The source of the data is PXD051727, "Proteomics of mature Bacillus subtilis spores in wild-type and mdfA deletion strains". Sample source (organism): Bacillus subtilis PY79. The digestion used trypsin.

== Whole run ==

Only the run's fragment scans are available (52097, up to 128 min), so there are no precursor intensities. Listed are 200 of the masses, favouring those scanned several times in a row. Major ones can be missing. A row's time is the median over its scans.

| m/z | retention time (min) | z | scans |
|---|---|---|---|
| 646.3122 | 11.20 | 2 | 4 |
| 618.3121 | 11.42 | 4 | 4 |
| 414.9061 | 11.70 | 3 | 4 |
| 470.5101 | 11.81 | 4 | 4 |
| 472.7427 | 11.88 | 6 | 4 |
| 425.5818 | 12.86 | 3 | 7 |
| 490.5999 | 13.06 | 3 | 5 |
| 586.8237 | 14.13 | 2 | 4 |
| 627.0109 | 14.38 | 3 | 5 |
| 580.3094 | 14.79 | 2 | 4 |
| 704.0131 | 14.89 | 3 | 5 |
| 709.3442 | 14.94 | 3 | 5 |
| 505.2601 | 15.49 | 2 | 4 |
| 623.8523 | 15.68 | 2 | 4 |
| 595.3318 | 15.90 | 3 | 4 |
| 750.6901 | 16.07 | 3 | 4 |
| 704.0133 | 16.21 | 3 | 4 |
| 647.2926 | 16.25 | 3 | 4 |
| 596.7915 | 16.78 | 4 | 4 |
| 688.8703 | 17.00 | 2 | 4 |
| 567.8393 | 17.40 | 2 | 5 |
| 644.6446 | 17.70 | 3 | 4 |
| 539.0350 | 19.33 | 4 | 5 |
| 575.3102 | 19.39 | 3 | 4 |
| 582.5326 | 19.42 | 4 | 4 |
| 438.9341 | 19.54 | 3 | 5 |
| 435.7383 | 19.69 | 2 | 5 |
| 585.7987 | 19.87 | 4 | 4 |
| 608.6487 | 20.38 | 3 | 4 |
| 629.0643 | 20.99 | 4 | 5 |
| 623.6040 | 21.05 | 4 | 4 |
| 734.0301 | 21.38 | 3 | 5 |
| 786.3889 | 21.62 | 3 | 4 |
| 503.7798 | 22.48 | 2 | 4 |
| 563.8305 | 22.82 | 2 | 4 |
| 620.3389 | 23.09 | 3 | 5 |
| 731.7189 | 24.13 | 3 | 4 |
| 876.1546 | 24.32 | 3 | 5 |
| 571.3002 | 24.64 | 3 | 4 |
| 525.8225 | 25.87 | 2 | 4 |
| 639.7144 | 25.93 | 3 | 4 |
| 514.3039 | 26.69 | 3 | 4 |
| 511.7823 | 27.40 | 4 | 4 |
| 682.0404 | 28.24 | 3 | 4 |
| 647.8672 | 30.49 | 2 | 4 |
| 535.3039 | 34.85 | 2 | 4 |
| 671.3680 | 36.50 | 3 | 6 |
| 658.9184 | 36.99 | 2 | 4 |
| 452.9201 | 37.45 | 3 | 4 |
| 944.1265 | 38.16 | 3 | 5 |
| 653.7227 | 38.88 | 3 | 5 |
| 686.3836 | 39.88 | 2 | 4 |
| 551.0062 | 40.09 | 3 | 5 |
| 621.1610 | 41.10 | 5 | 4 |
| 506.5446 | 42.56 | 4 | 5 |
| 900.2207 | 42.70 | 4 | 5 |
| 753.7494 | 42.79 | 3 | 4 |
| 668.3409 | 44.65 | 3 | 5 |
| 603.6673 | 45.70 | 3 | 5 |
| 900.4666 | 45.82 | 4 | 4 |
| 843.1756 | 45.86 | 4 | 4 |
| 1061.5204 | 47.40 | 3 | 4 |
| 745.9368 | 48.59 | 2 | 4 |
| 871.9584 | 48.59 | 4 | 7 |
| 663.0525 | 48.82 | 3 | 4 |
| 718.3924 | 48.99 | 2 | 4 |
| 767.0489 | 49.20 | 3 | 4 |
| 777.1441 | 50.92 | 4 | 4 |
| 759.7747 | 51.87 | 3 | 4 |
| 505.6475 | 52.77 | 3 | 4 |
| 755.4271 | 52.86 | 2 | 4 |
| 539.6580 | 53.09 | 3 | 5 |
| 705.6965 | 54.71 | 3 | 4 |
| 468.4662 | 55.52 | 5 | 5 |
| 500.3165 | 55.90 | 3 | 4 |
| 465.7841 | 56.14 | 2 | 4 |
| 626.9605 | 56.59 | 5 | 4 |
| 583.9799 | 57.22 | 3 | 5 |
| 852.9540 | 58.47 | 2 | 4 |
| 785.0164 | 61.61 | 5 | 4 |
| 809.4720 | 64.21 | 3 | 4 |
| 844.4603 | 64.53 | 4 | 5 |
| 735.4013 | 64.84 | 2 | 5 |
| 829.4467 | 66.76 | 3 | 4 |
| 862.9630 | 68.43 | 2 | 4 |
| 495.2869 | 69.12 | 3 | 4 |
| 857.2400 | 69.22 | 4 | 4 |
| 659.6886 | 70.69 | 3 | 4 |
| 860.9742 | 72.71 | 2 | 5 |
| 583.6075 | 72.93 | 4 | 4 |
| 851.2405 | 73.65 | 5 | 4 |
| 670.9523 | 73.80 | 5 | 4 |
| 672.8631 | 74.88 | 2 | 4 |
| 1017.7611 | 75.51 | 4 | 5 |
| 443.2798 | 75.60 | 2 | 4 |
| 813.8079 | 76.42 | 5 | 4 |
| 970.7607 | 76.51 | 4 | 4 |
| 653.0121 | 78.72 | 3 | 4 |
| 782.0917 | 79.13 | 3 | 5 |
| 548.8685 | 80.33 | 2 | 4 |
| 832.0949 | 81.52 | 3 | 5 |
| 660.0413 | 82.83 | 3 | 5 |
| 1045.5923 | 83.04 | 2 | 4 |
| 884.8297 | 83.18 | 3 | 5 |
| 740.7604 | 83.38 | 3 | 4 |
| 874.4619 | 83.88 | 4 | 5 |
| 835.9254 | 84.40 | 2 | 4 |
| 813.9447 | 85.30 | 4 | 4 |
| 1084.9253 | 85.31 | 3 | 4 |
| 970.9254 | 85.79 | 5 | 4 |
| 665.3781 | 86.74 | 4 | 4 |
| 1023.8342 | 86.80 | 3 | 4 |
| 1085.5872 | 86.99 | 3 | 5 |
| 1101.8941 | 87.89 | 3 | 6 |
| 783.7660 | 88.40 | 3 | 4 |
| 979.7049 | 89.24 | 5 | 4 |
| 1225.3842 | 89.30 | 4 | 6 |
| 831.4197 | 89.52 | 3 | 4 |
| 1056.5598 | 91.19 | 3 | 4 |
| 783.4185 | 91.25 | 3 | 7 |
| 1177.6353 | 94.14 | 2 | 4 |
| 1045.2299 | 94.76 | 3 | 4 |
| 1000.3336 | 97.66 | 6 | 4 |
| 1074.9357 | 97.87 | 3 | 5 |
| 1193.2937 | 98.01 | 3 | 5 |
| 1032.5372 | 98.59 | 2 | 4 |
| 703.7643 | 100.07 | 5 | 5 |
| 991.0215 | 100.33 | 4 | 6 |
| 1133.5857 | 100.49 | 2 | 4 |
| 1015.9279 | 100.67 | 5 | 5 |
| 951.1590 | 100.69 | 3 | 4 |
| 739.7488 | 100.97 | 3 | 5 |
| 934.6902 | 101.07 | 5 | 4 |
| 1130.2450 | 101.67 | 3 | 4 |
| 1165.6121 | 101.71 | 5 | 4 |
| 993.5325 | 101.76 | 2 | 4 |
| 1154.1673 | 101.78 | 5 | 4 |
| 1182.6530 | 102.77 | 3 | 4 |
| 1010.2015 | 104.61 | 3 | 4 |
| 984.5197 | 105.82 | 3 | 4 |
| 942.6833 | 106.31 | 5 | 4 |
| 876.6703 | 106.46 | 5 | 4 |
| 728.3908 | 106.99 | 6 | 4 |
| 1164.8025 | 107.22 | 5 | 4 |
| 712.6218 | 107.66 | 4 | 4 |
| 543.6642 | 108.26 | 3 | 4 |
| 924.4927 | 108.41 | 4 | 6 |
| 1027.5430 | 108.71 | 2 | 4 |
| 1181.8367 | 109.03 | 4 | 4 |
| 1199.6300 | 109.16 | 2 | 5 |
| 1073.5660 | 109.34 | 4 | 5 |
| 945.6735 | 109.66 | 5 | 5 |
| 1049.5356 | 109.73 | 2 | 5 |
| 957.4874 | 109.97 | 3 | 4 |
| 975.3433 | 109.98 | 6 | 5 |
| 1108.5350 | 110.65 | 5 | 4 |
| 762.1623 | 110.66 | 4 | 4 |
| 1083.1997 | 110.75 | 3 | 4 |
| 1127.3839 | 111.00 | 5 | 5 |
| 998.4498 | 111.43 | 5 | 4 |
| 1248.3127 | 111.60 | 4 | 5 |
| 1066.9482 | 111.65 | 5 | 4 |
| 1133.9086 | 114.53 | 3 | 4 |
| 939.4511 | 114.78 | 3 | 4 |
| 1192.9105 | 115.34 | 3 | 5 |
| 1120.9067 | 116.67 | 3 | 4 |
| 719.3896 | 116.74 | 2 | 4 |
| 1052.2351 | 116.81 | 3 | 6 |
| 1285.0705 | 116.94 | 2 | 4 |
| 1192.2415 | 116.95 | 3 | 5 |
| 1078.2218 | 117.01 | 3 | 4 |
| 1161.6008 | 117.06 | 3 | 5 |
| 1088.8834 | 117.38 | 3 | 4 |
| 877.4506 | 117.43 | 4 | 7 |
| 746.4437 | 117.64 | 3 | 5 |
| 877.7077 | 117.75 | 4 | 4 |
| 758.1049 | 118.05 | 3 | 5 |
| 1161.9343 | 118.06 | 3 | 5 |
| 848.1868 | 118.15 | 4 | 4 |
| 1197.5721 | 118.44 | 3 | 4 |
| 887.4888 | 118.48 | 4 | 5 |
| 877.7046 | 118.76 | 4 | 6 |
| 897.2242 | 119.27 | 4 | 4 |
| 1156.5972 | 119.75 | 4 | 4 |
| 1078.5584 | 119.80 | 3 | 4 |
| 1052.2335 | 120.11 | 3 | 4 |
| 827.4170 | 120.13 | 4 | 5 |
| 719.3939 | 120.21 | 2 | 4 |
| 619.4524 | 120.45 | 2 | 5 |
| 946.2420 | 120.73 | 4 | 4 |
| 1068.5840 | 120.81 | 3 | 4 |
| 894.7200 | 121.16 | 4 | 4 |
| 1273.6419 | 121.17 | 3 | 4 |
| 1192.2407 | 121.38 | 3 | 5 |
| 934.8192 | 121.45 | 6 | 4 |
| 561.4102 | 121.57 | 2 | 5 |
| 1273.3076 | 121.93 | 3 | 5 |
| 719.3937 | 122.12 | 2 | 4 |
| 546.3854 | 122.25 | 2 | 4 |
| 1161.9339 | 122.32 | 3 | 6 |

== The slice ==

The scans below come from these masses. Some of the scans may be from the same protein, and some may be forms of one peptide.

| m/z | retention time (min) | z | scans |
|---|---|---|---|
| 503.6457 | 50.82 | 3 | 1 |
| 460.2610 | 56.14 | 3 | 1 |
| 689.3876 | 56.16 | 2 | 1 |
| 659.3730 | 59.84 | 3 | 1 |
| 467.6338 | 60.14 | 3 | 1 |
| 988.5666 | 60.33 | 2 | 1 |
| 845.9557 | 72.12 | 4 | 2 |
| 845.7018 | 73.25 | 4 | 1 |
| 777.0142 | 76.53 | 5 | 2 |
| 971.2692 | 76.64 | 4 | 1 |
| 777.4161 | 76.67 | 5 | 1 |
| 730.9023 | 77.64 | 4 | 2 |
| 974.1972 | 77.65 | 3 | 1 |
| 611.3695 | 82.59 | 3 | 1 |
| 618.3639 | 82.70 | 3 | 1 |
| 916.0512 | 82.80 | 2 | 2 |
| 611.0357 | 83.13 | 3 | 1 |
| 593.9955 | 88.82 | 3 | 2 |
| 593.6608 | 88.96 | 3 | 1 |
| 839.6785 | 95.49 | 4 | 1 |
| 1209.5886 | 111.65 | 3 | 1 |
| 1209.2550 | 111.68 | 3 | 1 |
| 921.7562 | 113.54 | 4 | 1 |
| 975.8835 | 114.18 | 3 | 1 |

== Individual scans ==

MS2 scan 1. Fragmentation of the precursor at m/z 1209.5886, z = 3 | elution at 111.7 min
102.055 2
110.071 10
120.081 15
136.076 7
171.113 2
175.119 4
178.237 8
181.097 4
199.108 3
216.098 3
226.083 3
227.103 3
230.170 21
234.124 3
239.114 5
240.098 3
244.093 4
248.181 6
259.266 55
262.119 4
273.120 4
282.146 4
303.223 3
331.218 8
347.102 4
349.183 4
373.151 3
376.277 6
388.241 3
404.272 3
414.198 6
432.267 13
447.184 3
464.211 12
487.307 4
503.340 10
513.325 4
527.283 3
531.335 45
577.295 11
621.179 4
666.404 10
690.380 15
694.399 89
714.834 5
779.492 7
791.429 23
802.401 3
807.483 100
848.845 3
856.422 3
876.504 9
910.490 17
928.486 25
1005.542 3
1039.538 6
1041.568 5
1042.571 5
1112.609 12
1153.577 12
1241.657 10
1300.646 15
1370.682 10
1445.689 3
Peaks accounted for:
102.055  imm(E)
110.071  imm(H)
120.081  imm(F)
136.076  imm(Y)
171.113  int. PT-CO
181.097  int. PT-H2O
199.108  int. PT
216.098  int. TN
226.083  int. EN-H2O
230.170  cleaved tag
234.124  int. NF-CO
239.114  int. HT
244.093  int. EN
262.119  int. NF
273.120  y2-NH3
303.223  a1
331.218  b1
347.102  int. CEN
404.272  a2
414.198  int. PTTN
432.267  b2
447.184  y4-NH3
464.211  y4
503.340  a3
513.325  b3-H2O
527.283  int. PTTNI
531.335  b3
577.295  y5
666.404  a4
690.380  y6
694.399  b4
779.492  a5
791.429  y7
807.483  b5
910.490  b6
928.486  y8
1039.538  b7
1041.568  y9
1042.571  y9 isotope
1112.609  y10
1153.577  b8
1241.657  y11
1300.646  b9
1370.682  y12
Proposed peptide: [TMT6plex]-TTVYICENFACQQPTTNIEEAIHTLISSRD
Reliability: 0.99

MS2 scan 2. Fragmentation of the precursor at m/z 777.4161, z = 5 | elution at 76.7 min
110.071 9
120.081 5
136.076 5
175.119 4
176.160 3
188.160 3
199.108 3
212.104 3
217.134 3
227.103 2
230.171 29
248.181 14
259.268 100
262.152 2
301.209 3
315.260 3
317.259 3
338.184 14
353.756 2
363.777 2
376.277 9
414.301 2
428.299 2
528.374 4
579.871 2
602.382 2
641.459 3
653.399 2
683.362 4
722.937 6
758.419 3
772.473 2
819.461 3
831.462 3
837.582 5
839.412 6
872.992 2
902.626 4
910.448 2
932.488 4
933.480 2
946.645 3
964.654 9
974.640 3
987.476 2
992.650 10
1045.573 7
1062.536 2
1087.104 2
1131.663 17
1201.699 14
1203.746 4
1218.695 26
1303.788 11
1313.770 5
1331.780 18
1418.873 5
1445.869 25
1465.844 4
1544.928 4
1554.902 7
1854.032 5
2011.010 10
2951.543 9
Peaks accounted for:
120.081  imm(F)
136.076  imm(Y)
175.119  y1
230.171  cleaved tag
301.209  b1
338.184  y2
722.937  b9 2+
772.473  b10 2+
839.412  y7
910.448  y8
987.476  int. PEQC[Carbamidomethyl]K[TMT6plex]D
1131.663  b6
1218.695  b7
1303.788  a8
1313.770  b8-H2O
1331.780  b8
Proposed peptide: [TMT6plex]-AFK[TMT6plex]PNDSILVAEQPEQC[Carbamidomethyl]K[TMT6plex]DIAPFAADYR isolated at M+2
Reliability: 0.70
Could also be: [TMT6plex]-AFK[TMT6plex]PNDSILVAEQPEQ[Deamidated]C[Carbamidomethyl]K[TMT6plex]DIAPFAADYR isolated at M+1, probability 0.15; anything else, probability 0.15
Either deamidation, or the instrument picked a heavier isotope.

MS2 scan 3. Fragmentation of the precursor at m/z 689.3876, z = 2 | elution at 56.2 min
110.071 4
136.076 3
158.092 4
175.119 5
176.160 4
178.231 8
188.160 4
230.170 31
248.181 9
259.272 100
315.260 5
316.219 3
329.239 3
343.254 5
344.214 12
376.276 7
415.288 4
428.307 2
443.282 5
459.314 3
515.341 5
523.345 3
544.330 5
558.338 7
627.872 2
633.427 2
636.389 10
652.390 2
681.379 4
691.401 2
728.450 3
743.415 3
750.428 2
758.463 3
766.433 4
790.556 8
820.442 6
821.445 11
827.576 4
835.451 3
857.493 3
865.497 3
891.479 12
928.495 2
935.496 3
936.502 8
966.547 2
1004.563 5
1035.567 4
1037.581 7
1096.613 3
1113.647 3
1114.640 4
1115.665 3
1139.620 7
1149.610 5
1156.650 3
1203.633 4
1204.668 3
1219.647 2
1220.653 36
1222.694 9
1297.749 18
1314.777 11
Peaks accounted for:
158.092  y1-NH3
175.119  y1
230.170  cleaved tag
316.219  a1
344.214  b1
415.288  a2
443.282  b2
544.330  b3
558.338  y6
691.401  b4
820.442  b5
891.479  b6
935.496  y9
1004.563  b7
Proposed peptide: [TMT6plex]-NVTFEAIAAGR
Reliability: 0.99

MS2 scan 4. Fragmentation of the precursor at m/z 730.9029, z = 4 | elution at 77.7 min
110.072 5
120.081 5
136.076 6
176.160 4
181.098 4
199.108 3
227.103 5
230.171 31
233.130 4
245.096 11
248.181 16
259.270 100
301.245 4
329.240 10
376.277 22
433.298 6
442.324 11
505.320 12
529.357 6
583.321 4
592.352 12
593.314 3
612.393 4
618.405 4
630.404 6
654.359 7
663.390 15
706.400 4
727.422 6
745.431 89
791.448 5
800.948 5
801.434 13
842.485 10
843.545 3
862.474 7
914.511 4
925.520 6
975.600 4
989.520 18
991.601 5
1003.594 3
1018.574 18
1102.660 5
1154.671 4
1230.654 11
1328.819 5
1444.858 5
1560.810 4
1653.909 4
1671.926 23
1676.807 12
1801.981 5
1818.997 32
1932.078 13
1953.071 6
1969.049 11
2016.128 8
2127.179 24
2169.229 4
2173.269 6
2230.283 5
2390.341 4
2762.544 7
Peaks accounted for:
120.081  imm(F)
230.171  cleaved tag
245.096  int. PM[Oxidation]
301.245  a1
329.240  b1
376.277  y1
442.324  b2
505.320  y2
529.357  b3
592.352  y3
612.393  b4-H2O
630.404  b4
663.390  y4
727.422  b5-H2O
745.431  b5
791.448  y5
800.948  y12 2+
842.485  b6
925.520  b7-CH4SO
989.520  b7
1018.574  y7
1230.654  y9
1653.909  y13-H2O
1671.926  y13
1801.981  y14-NH3
1818.997  y14
1932.078  y15
1953.071  b16-CH4SO
Proposed peptide: [TMT6plex]-VISTDPM[Oxidation]IFATIRPN[Deamidated]NIQASEK[TMT6plex]
Reliability: 0.90
Could also be: [TMT6plex]-VISTDPM[Oxidation]IFATIRPNN[Deamidated]IQASEK[TMT6plex], probability 0.05
Too few site-determining ions to place the modification firmly.

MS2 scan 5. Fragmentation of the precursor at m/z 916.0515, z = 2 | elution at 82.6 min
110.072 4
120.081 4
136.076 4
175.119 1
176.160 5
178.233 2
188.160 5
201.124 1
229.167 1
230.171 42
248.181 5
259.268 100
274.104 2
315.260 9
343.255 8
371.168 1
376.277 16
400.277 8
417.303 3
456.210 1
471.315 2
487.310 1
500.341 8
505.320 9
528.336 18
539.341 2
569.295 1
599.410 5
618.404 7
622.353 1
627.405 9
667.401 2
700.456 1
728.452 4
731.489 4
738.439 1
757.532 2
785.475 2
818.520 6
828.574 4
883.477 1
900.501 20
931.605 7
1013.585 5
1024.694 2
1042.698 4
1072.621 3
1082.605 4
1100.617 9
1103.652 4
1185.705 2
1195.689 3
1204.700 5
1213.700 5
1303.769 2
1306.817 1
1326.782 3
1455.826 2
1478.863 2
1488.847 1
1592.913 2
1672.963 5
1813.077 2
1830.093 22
Peaks accounted for:
201.124  int. VT
230.171  cleaved tag
274.104  int. TGD
315.260  a1
343.255  b1
376.277  y1
400.277  b2
487.310  y2-H2O
500.341  a3
505.320  y2
528.336  b3
599.410  a4
618.404  y3
627.405  b4
700.456  a5
728.452  b5
731.489  y4
785.475  b6
818.520  y5
883.477  b7-NH3
900.501  b7
931.605  y6
1013.585  b8
1072.621  a9
1082.605  b9-H2O
1100.617  b9
1103.652  y8
1185.705  a10
1195.689  b10-H2O
1204.700  y9
1213.700  b10
1303.769  y10
1326.782  b11
1455.826  b12
1488.847  y12
Proposed peptide: [TMT6plex]-LGQVTGDLSLIEK[TMT6plex]
Reliability: 0.99

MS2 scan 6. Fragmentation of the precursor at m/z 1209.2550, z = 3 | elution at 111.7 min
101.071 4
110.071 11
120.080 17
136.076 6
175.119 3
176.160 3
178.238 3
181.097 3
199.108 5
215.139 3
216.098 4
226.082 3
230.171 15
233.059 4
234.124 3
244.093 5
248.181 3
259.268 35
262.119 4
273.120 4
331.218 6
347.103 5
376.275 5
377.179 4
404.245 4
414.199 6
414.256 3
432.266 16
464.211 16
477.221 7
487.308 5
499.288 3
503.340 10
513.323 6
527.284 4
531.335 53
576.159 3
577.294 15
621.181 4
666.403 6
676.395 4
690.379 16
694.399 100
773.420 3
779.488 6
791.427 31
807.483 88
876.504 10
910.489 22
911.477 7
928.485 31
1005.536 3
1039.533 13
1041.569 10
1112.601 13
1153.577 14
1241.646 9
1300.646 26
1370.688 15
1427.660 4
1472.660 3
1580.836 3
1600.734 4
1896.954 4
Compared with scan 1, the neutral mass is about 1.00 Da lighter. Shared peaks include that scan's b1, b2, b3, b4 and b5.
Peaks accounted for:
101.071  imm(Q)
110.071  imm(H)
120.080  imm(F)
136.076  imm(Y)
175.119  y1
181.097  int. PT-H2O
199.108  int. PT
215.139  int. TL
216.098  int. TN
226.082  int. EN-H2O
230.171  cleaved tag
234.124  int. NF-CO
244.093  int. EN
262.119  int. NF
331.218  b1
414.199  int. PTTN
414.256  b2-H2O
432.266  b2
499.288  y9 2+
503.340  a3
513.323  b3-H2O
527.284  int. PTTNI
531.335  b3
666.403  a4
676.395  y6
694.399  b4
779.488  a5
807.483  b5
Proposed peptide: [TMT6plex]-TTVYIC[Carbamidomethyl]ENFAC[Carbamidomethyl]QQPTTNIEEAIHTLISSR
Reliability: 0.90

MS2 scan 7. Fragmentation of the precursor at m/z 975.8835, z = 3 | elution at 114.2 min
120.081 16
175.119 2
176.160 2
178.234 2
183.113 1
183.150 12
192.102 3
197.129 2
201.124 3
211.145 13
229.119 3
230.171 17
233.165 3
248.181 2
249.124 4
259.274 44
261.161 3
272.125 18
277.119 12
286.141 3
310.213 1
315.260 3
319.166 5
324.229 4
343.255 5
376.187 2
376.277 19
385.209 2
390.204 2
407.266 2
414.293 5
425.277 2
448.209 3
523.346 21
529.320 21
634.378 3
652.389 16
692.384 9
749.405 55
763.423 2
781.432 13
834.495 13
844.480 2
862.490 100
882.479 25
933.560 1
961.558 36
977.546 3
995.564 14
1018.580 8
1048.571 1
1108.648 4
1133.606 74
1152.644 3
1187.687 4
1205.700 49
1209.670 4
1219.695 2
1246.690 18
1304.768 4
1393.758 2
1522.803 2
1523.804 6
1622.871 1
Peaks accounted for:
120.081  imm(F)
183.150  int. PL-CO
197.129  int. VP
201.124  int. DL-CO
211.145  int. PL
229.119  int. DL
230.171  cleaved tag
233.165  int. LF-CO
249.124  int. FE-CO
261.161  int. LF
272.125  int. VGD
277.119  int. FE
286.141  int. GDL
310.213  int. VPL
315.260  a1
324.229  int. PLL
343.255  b1
376.187  int. DLF
376.277  y1
385.209  int. IVGD
390.204  int. LFE
414.293  b2
425.277  int. PLLT
523.346  y2
529.320  b3
634.378  y3-H2O
652.389  y3
692.384  b4
749.405  b5
763.423  y4-H2O
781.432  y4
834.495  a6
844.480  b6-H2O
862.490  b6
882.479  y5
933.560  a7
961.558  b7
977.546  y6-H2O
995.564  y6
1018.580  b8
1108.648  y7
1133.606  b9
1187.687  y8-H2O
1205.700  y8
1246.690  b10
1304.768  y9
1393.758  b11
1522.803  b12
Proposed peptide: [TMT6plex]-IADYGIVGDLFEVVPLLTEEFK[TMT6plex]
Reliability: 0.99

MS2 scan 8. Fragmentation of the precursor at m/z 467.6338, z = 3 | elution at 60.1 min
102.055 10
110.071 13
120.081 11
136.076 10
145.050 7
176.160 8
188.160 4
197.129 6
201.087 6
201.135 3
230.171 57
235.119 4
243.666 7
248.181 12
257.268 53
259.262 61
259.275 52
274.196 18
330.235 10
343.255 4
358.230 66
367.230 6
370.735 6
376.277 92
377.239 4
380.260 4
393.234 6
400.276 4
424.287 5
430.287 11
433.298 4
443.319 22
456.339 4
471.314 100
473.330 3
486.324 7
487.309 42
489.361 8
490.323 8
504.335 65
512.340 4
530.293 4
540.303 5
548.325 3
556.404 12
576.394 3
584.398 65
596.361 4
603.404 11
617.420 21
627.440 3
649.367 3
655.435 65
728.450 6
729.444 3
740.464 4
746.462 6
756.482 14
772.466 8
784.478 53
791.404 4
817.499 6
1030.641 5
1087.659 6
Peaks accounted for:
102.055  imm(E)
201.087  int. AE
230.171  cleaved tag
330.235  a1
358.230  b1
376.277  y1
443.319  a2
471.314  b2
486.324  y2-H2O
487.309  y2-NH3
504.335  y2
556.404  a3
584.398  b3
617.420  y3
627.440  a4
655.435  b4
728.450  y4-H2O
746.462  y4
756.482  a5
784.478  b5
817.499  y5
Proposed peptide: [TMT6plex]-QIIAELQK[TMT6plex]
Reliability: 0.99

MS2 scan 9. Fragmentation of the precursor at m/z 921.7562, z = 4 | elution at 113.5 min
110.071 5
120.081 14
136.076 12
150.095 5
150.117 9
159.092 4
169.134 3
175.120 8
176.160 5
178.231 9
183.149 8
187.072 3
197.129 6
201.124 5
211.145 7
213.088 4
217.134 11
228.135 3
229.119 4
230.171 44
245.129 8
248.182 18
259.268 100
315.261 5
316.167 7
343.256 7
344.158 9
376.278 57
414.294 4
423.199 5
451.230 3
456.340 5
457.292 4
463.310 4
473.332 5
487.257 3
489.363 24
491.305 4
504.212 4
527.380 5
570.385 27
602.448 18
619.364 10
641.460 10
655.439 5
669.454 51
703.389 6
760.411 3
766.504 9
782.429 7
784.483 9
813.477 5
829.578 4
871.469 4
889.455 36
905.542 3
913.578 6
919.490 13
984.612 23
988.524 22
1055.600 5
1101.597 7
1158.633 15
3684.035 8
Peaks accounted for:
110.071  imm(H)
136.076  imm(Y)
230.171  cleaved tag
376.278  y1
491.305  y2
619.364  y4
703.389  b5
760.411  b6
782.429  y5
889.455  b7
919.490  y6
988.524  b8
1101.597  b9
1158.633  b10
3684.035  prec
Proposed peptide: [TMT6plex]-TISGDGEVIGVLIGENVQSIAQELIHYGADK[TMT6plex]
Reliability: 0.90

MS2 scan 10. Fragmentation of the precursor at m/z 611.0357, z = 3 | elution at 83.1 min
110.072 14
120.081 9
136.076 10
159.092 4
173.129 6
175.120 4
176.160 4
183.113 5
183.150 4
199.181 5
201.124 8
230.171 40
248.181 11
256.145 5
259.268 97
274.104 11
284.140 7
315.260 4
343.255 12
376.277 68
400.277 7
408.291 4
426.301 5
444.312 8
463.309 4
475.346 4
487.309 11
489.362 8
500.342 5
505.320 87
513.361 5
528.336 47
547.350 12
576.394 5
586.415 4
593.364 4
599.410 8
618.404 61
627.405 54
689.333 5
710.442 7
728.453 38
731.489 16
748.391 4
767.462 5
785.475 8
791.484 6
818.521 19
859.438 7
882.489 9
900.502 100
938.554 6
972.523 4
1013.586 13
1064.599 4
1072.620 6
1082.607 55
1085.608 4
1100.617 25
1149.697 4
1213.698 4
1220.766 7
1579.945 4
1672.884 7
The same neutral mass as scan 5, at another charge and at about the same time. Shared peaks include scan 5's b8, b9, b10, y1, y2, y3, y4 and y5.
Peaks accounted for:
173.129  int. VT-CO
183.113  int. VT-H2O
201.124  int. VT
230.171  cleaved tag
274.104  int. TGD
315.260  a1
343.255  b1
376.277  y1
400.277  b2
487.309  y2-H2O
500.342  a3
505.320  y2
528.336  b3
599.410  a4
618.404  y3
627.405  b4
710.442  b5-H2O
728.453  b5
731.489  y4
767.462  b6-H2O
785.475  b6
818.521  y5
882.489  b7-H2O
900.502  b7
1013.586  b8
1072.620  a9
1082.607  b9-H2O
1100.617  b9
1213.698  b10
Proposed peptide: [TMT6plex]-LGQVTGDLSLIEK[TMT6plex]
Reliability: 0.99

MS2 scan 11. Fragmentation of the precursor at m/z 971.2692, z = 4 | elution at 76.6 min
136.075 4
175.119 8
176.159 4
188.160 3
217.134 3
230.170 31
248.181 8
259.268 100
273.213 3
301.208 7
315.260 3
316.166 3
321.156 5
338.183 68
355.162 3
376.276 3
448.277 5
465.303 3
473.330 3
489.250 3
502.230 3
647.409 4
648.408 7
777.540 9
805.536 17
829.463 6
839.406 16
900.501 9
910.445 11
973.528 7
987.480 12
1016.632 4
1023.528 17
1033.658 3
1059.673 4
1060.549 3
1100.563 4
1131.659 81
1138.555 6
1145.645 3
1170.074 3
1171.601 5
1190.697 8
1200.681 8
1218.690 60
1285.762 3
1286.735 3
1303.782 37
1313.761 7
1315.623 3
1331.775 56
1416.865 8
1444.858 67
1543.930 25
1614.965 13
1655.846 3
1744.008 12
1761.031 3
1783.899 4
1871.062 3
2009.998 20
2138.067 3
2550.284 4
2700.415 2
Peaks accounted for:
136.075  imm(Y)
175.119  y1
230.170  cleaved tag
273.213  a1
301.208  b1
316.166  int. APF
321.156  y2-NH3
338.183  y2
355.162  int. EQP
448.277  b2
502.230  int. PFAAD
777.540  a3
805.536  b3
839.406  y7
910.445  y8
987.480  int. PEQC[Carbamidomethyl]K[TMT6plex]D
1016.632  b5
1023.528  y9
1131.659  b6
1138.555  y10
1190.697  a7
1200.681  b7-H2O
1218.690  b7
1303.782  a8
1313.761  b8-H2O
1331.775  b8
1416.865  a9
1444.858  b9
1543.930  b10
1614.965  b11
1655.846  y12
1744.008  b12
1783.899  y13
2009.998  y15
2138.067  y16
2550.284  y20
Proposed peptide: [TMT6plex]-AFK[TMT6plex]PNDSILVAEQPEQC[Carbamidomethyl]K[TMT6plex]DIAPFAADYR isolated at M+1
Reliability: 0.98

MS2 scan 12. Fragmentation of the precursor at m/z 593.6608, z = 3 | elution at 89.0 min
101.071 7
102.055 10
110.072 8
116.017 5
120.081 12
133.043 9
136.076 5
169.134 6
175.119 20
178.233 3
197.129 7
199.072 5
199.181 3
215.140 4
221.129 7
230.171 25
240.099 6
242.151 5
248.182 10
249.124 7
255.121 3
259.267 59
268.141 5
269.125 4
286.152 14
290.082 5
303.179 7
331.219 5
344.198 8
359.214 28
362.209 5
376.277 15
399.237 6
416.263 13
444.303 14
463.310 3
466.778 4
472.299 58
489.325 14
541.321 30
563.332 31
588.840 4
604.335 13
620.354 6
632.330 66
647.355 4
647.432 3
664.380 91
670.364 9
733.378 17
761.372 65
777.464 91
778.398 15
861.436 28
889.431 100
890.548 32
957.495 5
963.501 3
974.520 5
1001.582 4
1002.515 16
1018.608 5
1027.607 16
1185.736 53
Peaks accounted for:
101.071  imm(Q)
102.055  imm(E)
120.081  imm(F)
133.043  imm(C(cam))
175.119  y1
197.129  int. IT-H2O
215.140  int. IT
221.129  int. TF-CO
230.171  cleaved tag
242.151  int. QI
249.124  int. TF
286.152  y2-NH3
290.082  int. C[Carbamidomethyl]E
303.179  y2
331.219  a1
344.198  int. ITF-H2O
359.214  b1
362.209  int. ITF
399.237  y3-NH3
416.263  y3
444.303  a2
472.299  b2
563.332  y4
604.335  a3
632.330  b3
647.355  y5-NH3
664.380  y5
733.378  a4
761.372  b4
777.464  y6
861.436  a5
889.431  b5
890.548  y7
974.520  a6
1001.582  y8-NH3
1002.515  b6
1018.608  y8
Proposed peptide: [TMT6plex]-EIC[Carbamidomethyl]EQIITFIQR
Reliability: 0.99

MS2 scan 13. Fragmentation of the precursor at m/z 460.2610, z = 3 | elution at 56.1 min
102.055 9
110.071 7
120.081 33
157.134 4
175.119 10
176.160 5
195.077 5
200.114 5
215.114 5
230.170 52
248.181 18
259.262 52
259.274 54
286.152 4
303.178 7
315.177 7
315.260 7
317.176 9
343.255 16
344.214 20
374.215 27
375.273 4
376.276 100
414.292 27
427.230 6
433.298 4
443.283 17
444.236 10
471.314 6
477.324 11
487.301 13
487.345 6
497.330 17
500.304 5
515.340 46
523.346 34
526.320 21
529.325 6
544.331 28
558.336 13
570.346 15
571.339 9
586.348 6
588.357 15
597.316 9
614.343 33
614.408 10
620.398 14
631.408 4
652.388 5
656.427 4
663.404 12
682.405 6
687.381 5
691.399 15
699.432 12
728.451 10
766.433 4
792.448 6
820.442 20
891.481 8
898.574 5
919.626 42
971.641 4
Peaks accounted for:
102.055  imm(E)
120.081  imm(F)
175.119  y1
215.114  y2-NH3
230.170  cleaved tag
286.152  y3-NH3
303.178  y3
344.214  b1
374.215  y4
443.283  b2
487.301  y5
526.320  b3-H2O
544.331  b3
558.336  y6
663.404  a4
687.381  y7
691.399  b4
792.448  a5
820.442  b5
891.481  b6
Proposed peptide: [TMT6plex]-NVTFEAIAAGR isolated at M+1
Reliability: 0.99

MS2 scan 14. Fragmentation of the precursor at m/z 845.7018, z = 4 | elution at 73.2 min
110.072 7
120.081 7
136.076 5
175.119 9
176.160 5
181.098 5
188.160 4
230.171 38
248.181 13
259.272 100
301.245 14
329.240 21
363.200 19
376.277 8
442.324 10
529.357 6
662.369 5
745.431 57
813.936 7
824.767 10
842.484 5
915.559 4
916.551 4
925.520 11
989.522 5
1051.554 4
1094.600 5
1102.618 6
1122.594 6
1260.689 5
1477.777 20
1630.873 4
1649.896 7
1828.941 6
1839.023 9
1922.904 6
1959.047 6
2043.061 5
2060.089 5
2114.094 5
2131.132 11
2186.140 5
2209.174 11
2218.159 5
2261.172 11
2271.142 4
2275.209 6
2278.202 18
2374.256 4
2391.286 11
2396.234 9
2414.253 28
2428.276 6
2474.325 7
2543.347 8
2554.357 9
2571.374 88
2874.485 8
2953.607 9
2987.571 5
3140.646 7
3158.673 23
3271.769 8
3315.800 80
Compared with scan 4, this peptide measures about 459.20 Da heavier. The peaks in common include scan 4's b1, b2, b3, b5, b6 and b7. Shifted by that mass: scan 4's y3 to 1051.554 (y7 here), y4 to 1122.594 (y8 here), y7 to 1477.777 (y11 here), y13 to 2131.132 (y17 here), y14 to 2278.202 (y18 here).
Peaks accounted for:
120.081  imm(F)
175.119  y1
230.171  cleaved tag
301.245  a1
329.240  b1
363.200  y3
442.324  b2
529.357  b3
745.431  b5
842.484  b6
925.520  b7-CH4SO
989.522  b7
1051.554  y7
1122.594  y8
1477.777  y11
1828.941  y14-NH3
1839.023  b15-CH4SO
1959.047  y15
2043.061  y16-NH3
2060.089  y16
2114.094  y17-NH3
2131.132  y17
2261.172  y18-NH3
2278.202  y18
2374.256  y19-NH3
2391.286  y19
2474.325  y20-CH4SO
2571.374  y21-CH4SO
2874.485  y24-CH4SO
2953.607  b23-CH4SO
2987.571  y25-CH4SO
Proposed peptide: [TMT6plex]-VISTDPM[Oxidation]IFATIRPN[Deamidated]NIQASEK[TMT6plex]DTSR
Reliability: 0.95

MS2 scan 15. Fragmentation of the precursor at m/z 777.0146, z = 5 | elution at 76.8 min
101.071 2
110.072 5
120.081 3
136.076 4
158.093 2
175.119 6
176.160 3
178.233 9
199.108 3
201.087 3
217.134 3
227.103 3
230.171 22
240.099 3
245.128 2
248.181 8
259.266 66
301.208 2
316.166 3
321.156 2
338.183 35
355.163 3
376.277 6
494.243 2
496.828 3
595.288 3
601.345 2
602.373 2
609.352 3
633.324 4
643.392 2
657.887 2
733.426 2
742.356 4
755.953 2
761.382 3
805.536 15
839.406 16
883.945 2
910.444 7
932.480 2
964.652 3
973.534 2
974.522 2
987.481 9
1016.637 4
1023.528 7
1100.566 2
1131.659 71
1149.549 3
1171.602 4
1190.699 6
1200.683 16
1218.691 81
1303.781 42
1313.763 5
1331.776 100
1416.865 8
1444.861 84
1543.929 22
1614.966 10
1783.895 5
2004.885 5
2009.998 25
Peaks accounted for:
101.071  imm(Q)
120.081  imm(F)
136.076  imm(Y)
158.093  y1-NH3
175.119  y1
199.108  int. PE-CO
201.087  int. AE
217.134  int. PF-CO
227.103  int. PE
230.171  cleaved tag
245.128  int. PF
301.208  b1
316.166  int. APF
321.156  y2-NH3
338.183  y2
355.163  int. EQP
595.288  y5
633.324  int. C[Carbamidomethyl]K[TMT6plex]D
742.356  y6
761.382  int. QC[Carbamidomethyl]K[TMT6plex]D
805.536  b3
839.406  y7
883.945  y13-NH3 2+
910.444  y8
987.481  int. PEQC[Carbamidomethyl]K[TMT6plex]D
1016.637  b5
1023.528  y9
1131.659  b6
1190.699  a7
1200.683  b7-H2O
1218.691  b7
1303.781  a8
1313.763  b8-H2O
1331.776  b8
1416.865  a9
1444.861  b9
1543.929  b10
1614.966  b11
1783.895  y13
2009.998  y15
Proposed peptide: [TMT6plex]-AFK[TMT6plex]PNDSILVAEQPEQC[Carbamidomethyl]K[TMT6plex]DIAPFAADYR
Reliability: 0.99

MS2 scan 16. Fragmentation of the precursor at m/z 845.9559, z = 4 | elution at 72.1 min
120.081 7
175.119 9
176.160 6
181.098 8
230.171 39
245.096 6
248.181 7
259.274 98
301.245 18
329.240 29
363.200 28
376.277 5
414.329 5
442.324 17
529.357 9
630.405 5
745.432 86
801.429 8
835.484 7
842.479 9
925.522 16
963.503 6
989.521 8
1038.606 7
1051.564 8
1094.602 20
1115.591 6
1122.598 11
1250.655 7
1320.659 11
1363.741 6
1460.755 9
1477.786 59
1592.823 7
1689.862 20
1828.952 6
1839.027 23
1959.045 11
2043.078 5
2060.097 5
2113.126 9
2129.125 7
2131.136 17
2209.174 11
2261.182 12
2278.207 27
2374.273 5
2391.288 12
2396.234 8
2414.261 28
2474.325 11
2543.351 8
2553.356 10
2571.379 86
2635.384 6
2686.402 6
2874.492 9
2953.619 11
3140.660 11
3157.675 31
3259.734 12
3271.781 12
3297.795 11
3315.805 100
Peaks accounted for:
120.081  imm(F)
175.119  y1
230.171  cleaved tag
245.096  int. PM[Oxidation]
301.245  a1
329.240  b1
363.200  y3
414.329  a2
442.324  b2
529.357  b3
630.405  b4
745.432  b5
835.484  y5
842.479  b6
925.522  b7-CH4SO
989.521  b7
1038.606  b8-CH4SO
1051.564  y7
1122.598  y8
1250.655  y9
1363.741  y10
1460.755  y11-NH3
1477.786  y11
1592.823  y12
1689.862  y13
1828.952  y14-NH3
1839.027  b15-CH4SO
1959.045  y15
2043.078  y16-NH3
2060.097  y16
2113.126  b17-NH3
2131.136  y17
2261.182  y18-NH3
2278.207  y18
2374.273  y19-NH3
2391.288  y19
2474.325  y20-CH4SO
2571.379  y21-CH4SO
2635.384  y21
2686.402  y22-CH4SO
2874.492  y24-CH4SO
2953.619  b23-CH4SO
Proposed peptide: [TMT6plex]-VISTDPM[Oxidation]IFATIRPN[Deamidated]NIQASEK[TMT6plex]DTSR isolated at M+1
Reliability: 0.90

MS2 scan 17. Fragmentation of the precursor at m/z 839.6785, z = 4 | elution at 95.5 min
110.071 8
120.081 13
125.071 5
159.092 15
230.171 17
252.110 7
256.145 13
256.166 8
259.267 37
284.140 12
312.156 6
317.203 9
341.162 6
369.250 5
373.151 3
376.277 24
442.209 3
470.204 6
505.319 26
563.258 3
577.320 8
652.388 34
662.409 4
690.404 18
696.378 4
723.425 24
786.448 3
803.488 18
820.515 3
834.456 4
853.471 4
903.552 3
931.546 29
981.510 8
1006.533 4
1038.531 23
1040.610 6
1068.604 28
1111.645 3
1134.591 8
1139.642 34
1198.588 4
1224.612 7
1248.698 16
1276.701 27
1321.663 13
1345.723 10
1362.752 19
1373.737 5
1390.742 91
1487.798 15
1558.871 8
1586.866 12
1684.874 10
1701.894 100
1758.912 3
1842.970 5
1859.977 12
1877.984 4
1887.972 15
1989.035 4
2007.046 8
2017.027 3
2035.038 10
Peaks accounted for:
110.071  imm(H)
120.081  imm(F)
159.092  imm(W)
230.171  cleaved tag
252.110  int. HN
256.145  int. PW-CO
284.140  int. PW
312.156  int. PVD
317.203  b1
341.162  int. PWG
373.151  int. WGE
376.277  y1
470.204  int. PWGE
505.319  y2
577.320  b3
652.388  y3
662.409  a4
690.404  b4
723.425  y4
803.488  b5
834.456  y5-H2O
903.552  a6
931.546  b6
981.510  y6
1038.531  y7
1040.610  a7
1068.604  b7
1111.645  a8
1139.642  b8
1224.612  y8
1248.698  a9
1276.701  b9
1321.663  y9
1362.752  a10
1390.742  b10
1487.798  b11
1558.871  a12
1586.866  b12
1684.874  b13-NH3
1701.894  b13
1859.977  a14
1887.972  b14
2007.046  a15
2017.027  b15-H2O
2035.038  b15
Proposed peptide: [TMT6plex]-SPYLLQHAHNPVDWFPWGEEAFEK[TMT6plex]
Reliability: 0.99

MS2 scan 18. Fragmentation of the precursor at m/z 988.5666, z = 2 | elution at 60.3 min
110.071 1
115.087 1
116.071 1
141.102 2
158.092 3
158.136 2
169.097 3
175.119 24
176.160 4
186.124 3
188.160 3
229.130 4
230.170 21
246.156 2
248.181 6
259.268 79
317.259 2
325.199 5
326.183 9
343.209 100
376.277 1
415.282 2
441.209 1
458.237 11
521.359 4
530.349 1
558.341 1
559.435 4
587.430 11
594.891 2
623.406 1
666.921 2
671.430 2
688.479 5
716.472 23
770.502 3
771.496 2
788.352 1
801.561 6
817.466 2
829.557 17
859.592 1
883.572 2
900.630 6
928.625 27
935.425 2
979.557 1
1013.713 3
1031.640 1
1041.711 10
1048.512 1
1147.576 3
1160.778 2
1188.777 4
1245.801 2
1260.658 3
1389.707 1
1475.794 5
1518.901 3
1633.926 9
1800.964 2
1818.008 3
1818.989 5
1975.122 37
Peaks accounted for:
141.102  int. PA-CO
158.092  y1-NH3
169.097  int. PA
175.119  y1
229.130  y2-NH3
230.170  cleaved tag
246.156  y2
325.199  y3-H2O
326.183  y3-NH3
343.209  y3
441.209  y4-NH3
458.237  y4
559.435  a1
587.430  b1
623.406  b7 2+
666.921  b8 2+
688.479  a2
716.472  b2
788.352  y8
801.561  a3
817.466  b11 2+
829.557  b3
900.630  a4
928.625  b4
935.425  y9
979.557  prec-H2O 2+
1013.713  a5
1041.711  b5
1048.512  y10
1147.576  y11
1160.778  a6
1188.777  b6
1245.801  b7
1260.658  y12
1389.707  y13
1518.901  b10
1633.926  b11
Proposed peptide: [TMT6plex]-K[TMT6plex]EIVIFGSADDPAR
Reliability: 0.99

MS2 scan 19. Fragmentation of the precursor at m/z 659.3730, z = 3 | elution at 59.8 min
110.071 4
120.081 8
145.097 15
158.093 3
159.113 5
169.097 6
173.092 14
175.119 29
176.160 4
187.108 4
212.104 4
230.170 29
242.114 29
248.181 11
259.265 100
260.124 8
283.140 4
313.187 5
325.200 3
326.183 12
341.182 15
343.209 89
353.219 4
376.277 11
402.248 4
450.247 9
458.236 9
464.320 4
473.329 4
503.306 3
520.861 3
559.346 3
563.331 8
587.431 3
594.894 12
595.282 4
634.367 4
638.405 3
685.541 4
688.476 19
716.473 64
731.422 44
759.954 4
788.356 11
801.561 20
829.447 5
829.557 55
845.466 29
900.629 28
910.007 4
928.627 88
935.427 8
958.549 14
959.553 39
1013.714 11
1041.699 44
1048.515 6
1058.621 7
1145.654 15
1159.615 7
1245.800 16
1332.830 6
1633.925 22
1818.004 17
The same neutral mass as scan 18, at another charge and at about the same time. Recurring here: scan 18's b7, b11, y1, y3, y4, y8, y9 and y10.
Peaks accounted for:
120.081  imm(F)
158.093  y1-NH3
169.097  int. PA
175.119  y1
230.170  cleaved tag
325.200  y3-H2O
326.183  y3-NH3
343.209  y3
458.236  y4
587.431  b1
594.894  b6 2+
688.476  a2
716.473  b2
759.954  b10 2+
788.356  y8
801.561  a3
829.557  b3
900.629  a4
928.627  b4
935.427  y9
1013.714  a5
1041.699  b5
1048.515  y10
1245.800  b7
1332.830  b8
1633.925  b11
Proposed peptide: [TMT6plex]-K[TMT6plex]EIVIFGSADDPAR
Reliability: 0.90

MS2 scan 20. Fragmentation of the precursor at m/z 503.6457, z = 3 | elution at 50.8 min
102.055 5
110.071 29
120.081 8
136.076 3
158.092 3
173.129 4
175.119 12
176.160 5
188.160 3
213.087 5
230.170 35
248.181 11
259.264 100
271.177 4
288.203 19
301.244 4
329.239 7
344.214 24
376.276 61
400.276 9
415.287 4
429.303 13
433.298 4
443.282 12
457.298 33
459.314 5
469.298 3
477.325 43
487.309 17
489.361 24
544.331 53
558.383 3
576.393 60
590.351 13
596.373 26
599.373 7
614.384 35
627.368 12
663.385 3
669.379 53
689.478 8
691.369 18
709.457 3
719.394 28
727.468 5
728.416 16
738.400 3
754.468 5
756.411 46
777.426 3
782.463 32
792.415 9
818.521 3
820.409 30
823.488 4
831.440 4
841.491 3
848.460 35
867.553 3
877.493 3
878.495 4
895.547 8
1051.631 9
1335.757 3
Peaks accounted for:
110.071  imm(H)
230.170  cleaved tag
344.214  b1
376.276  y1
429.303  a2
457.298  b2
459.314  y2-H2O
477.325  y2
596.373  y3-H2O
614.384  y3
669.379  b4
709.457  y4-H2O
727.468  y4
754.468  a5
782.463  b5
867.553  a6
895.547  b6
Proposed peptide: [TMT6plex]-NIPN[Deamidated]LIHTK[TMT6plex]
Reliability: 0.98

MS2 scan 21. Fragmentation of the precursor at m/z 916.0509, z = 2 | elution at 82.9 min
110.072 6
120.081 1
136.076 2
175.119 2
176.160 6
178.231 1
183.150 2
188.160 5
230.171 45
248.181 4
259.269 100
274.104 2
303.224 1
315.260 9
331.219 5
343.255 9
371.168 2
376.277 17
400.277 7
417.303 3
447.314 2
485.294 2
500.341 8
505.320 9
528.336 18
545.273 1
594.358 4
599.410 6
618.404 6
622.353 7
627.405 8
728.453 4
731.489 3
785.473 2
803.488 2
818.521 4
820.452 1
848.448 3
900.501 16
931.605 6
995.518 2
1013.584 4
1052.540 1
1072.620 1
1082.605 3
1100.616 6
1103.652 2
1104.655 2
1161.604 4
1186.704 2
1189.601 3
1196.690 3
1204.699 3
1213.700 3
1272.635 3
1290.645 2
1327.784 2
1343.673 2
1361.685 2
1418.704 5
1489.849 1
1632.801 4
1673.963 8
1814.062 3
Same precursor as scan 5 and at about the same time. Recurring here: scan 5's y1, y2, y3, y4, y5, y6, y8 and y9.
Peaks accounted for:
230.171  cleaved tag
274.104  int. TGD
315.260  a1
343.255  b1
376.277  y1
400.277  b2
500.341  a3
505.320  y2
528.336  b3
599.410  a4
618.404  y3
627.405  b4
728.453  b5
731.489  y4
785.473  b6
818.521  y5
900.501  b7
931.605  y6
1013.584  b8
1072.620  a9
1082.605  b9-H2O
1100.616  b9
1103.652  y8
1104.655  y8 isotope
1204.699  y9
1213.700  b10
Proposed peptide: [TMT6plex]-LGQVTGDLSLIEK[TMT6plex]
Reliability: 0.99

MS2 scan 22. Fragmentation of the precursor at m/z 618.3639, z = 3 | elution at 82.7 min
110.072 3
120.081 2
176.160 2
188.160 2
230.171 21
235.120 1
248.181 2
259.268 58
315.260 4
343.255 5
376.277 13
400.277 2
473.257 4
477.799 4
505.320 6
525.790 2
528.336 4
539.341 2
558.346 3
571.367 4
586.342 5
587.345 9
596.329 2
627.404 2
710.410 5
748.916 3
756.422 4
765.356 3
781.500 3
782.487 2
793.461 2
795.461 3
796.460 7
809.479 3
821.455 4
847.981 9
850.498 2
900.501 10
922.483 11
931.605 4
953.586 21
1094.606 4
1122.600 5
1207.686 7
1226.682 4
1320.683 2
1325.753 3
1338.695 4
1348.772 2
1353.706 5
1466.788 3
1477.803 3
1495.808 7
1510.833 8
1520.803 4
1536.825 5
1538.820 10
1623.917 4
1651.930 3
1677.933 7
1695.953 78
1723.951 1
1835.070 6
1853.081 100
Peaks accounted for:
230.171  cleaved tag
315.260  a1
343.255  b1
376.277  y1
400.277  b2
505.320  y2
528.336  b3
627.404  b4
922.483  b7
931.605  y6
1094.606  a9
1122.600  b9
1226.682  y9
1325.753  y10
1348.772  b11
1477.803  b12
1510.833  y12
1853.081  prec
Proposed peptide: [TMT6plex]-LGQVTGDLSLIEK[TMT6plex] + a sodium ion in place of a proton (+21.982 Da) (site open)
Reliability: 0.40
Could also be: anything else, probability 0.60

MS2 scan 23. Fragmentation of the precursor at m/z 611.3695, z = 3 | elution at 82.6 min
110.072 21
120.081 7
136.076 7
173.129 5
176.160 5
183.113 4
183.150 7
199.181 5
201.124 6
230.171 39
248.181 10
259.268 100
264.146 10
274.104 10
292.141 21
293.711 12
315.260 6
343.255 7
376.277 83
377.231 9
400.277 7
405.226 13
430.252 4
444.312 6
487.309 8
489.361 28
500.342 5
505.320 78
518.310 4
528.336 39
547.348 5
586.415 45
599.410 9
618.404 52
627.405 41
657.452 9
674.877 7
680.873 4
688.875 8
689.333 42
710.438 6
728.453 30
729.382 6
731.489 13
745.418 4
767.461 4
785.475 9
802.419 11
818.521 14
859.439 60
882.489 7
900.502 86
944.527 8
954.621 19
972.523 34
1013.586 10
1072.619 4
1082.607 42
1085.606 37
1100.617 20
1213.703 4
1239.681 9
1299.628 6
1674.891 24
Peaks accounted for:
173.129  int. VT-CO
183.113  int. VT-H2O
201.124  int. VT
230.171  cleaved tag
274.104  int. TGD
315.260  a1
343.255  b1
376.277  y1
400.277  b2
487.309  y2-H2O
500.342  a3
505.320  y2
528.336  b3
599.410  a4
618.404  y3
627.405  b4
710.438  b5-H2O
728.453  b5
731.489  y4
767.461  b6-H2O
785.475  b6
818.521  y5
882.489  b7-H2O
900.502  b7
1013.586  b8
1072.619  a9
1082.607  b9-H2O
1100.617  b9
1213.703  b10
Proposed peptide: [TMT6plex]-LGQVTGDLSLIEK[TMT6plex] isolated at M+1
Reliability: 0.99

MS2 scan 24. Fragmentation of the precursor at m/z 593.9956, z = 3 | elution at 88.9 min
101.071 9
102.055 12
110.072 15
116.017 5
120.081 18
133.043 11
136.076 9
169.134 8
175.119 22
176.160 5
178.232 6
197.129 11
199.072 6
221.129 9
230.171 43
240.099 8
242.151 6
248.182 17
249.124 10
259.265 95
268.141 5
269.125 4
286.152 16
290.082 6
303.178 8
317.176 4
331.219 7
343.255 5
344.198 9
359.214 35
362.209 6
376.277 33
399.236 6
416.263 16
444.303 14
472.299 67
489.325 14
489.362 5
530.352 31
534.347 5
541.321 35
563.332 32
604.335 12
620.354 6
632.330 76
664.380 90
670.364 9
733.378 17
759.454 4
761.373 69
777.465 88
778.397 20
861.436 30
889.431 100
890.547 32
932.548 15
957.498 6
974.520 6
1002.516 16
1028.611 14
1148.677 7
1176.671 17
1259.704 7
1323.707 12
Peaks accounted for:
101.071  imm(Q)
102.055  imm(E)
120.081  imm(F)
133.043  imm(C(cam))
175.119  y1
221.129  int. TF-CO
230.171  cleaved tag
242.151  int. QI
249.124  int. TF
286.152  y2-NH3
290.082  int. C[Carbamidomethyl]E
303.178  y2
331.219  a1
344.198  int. ITF-H2O
359.214  b1
362.209  int. ITF
399.236  y3-NH3
416.263  y3
444.303  a2
472.299  b2
563.332  y4
604.335  a3
632.330  b3
664.380  y5
733.378  a4
759.454  y6-H2O
761.373  b4
777.465  y6
861.436  a5
889.431  b5
890.547  y7
974.520  a6
1002.516  b6
Proposed peptide: [TMT6plex]-EIC[Carbamidomethyl]EQIITFIQR isolated at M+1
Reliability: 0.99

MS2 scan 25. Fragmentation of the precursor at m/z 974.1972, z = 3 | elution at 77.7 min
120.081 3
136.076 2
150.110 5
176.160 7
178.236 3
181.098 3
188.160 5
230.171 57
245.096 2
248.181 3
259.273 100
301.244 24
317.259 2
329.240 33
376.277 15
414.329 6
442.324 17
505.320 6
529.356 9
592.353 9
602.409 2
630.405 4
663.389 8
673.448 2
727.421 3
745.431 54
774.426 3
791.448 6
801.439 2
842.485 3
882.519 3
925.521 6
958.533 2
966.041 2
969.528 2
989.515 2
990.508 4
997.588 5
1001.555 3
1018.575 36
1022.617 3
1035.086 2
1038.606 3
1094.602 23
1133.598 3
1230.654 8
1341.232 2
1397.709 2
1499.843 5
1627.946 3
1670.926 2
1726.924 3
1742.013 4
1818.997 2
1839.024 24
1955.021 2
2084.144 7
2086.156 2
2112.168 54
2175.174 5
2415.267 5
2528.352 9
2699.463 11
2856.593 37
Same neutral mass as scan 4, at another charge and at about the same time. Recurring here: that scan's y1, y2, y3, y4, y5, y7, y9 and y14.
Peaks accounted for:
120.081  imm(F)
230.171  cleaved tag
245.096  int. PM[Oxidation]
301.244  a1
329.240  b1
376.277  y1
414.329  a2
442.324  b2
505.320  y2
529.356  b3
592.353  y3
602.409  a4
630.405  b4
663.389  y4
727.421  b5-H2O
745.431  b5
774.426  y5-NH3
791.448  y5
842.485  b6
925.521  b7-CH4SO
989.515  b7
1001.555  y7-NH3
1018.575  y7
1038.606  b8-CH4SO
1133.598  y8
1230.654  y9
1499.843  y11
1818.997  y14
1839.024  b15-CH4SO
2112.168  y17-CH4SO
2415.267  y20-CH4SO
2528.352  y21-CH4SO
Proposed peptide: [TMT6plex]-VISTDPM[Oxidation]IFATIRPN[Deamidated]NIQASEK[TMT6plex]
Reliability: 0.98

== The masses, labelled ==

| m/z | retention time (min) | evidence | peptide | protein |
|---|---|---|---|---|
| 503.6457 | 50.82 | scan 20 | [TMT6plex]-NIPN[Deamidated]LIHTK[TMT6plex] | yyaL |
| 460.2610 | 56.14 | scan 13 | [TMT6plex]-NVTFEAIAAGR isolated at M+1 | etfA |
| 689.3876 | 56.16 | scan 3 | [TMT6plex]-NVTFEAIAAGR | etfA |
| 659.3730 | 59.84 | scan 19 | [TMT6plex]-K[TMT6plex]EIVIFGSADDPAR | yyaL |
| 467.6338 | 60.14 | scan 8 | [TMT6plex]-QIIAELQK[TMT6plex] | yyaL |
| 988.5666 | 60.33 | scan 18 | [TMT6plex]-K[TMT6plex]EIVIFGSADDPAR | yyaL |
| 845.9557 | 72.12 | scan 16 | [TMT6plex]-VISTDPM[Oxidation]IFATIRPN[Deamidated]NIQASEK[TMT6plex]DTSR isolated at M+1 | etfA |
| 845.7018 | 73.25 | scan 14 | [TMT6plex]-VISTDPM[Oxidation]IFATIRPN[Deamidated]NIQASEK[TMT6plex]DTSR | etfA |
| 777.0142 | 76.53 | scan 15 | [TMT6plex]-AFK[TMT6plex]PNDSILVAEQPEQC[Carbamidomethyl]K[TMT6plex]DIAPFAADYR | yyaL |
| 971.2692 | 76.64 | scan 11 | [TMT6plex]-AFK[TMT6plex]PNDSILVAEQPEQC[Carbamidomethyl]K[TMT6plex]DIAPFAADYR isolated at M+1 | yyaL |
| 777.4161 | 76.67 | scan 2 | [TMT6plex]-AFK[TMT6plex]PNDSILVAEQPEQC[Carbamidomethyl]K[TMT6plex]DIAPFAADYR isolated at M+2 (uncertain) | yyaL |
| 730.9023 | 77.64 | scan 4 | [TMT6plex]-VISTDPM[Oxidation]IFATIRPN[Deamidated]NIQASEK[TMT6plex] (site uncertain) | etfA |
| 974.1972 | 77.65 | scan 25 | [TMT6plex]-VISTDPM[Oxidation]IFATIRPN[Deamidated]NIQASEK[TMT6plex] | etfA |
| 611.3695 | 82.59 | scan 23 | [TMT6plex]-LGQVTGDLSLIEK[TMT6plex] isolated at M+1 | yyaL |
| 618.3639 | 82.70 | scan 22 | [TMT6plex]-LGQVTGDLSLIEK[TMT6plex], carrying a sodium ion in place of a proton (+21.982 Da) at an undetermined site (only a guess) | yyaL, if the peptide is right |
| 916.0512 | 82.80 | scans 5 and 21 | [TMT6plex]-LGQVTGDLSLIEK[TMT6plex] | yyaL |
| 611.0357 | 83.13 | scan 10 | [TMT6plex]-LGQVTGDLSLIEK[TMT6plex] | yyaL |
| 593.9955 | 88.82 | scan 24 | [TMT6plex]-EIC[Carbamidomethyl]EQIITFIQR isolated at M+1 | yyaL |
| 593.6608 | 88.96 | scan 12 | [TMT6plex]-EIC[Carbamidomethyl]EQIITFIQR | yyaL |
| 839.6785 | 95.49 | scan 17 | [TMT6plex]-SPYLLQHAHNPVDWFPWGEEAFEK[TMT6plex] | yyaL |
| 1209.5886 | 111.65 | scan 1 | [TMT6plex]-TTVYICENFACQQPTTNIEEAIHTLISSRD | yyaL |
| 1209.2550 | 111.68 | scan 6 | [TMT6plex]-TTVYIC[Carbamidomethyl]ENFAC[Carbamidomethyl]QQPTTNIEEAIHTLISSR | yyaL |
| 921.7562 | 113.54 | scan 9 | [TMT6plex]-TISGDGEVIGVLIGENVQSIAQELIHYGADK[TMT6plex] | etfA |
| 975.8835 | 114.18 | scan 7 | [TMT6plex]-IADYGIVGDLFEVVPLLTEEFK[TMT6plex] | etfA |

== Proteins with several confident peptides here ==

- Scans 1, 2, 5, 6, 8, 10, 11, 12, 15, 17, 18, 19, 20, 21, 23 and 24: 9 peptides of Uncharacterized protein YyaL (yyaL, P37512). These scans cover residues 15-38, 296-307, 367-375, 558-570, 604-617, 619-654 and 660-689 of its 689 residues. Scan 22 may belong here too.
- Scans 3, 4, 7, 9, 13, 14, 16 and 25: 5 peptides of Electron transfer flavoprotein subunit alpha (etfA, P94551). These scans cover residues 18-59, 144-169 and 298-319 of its 325 residues.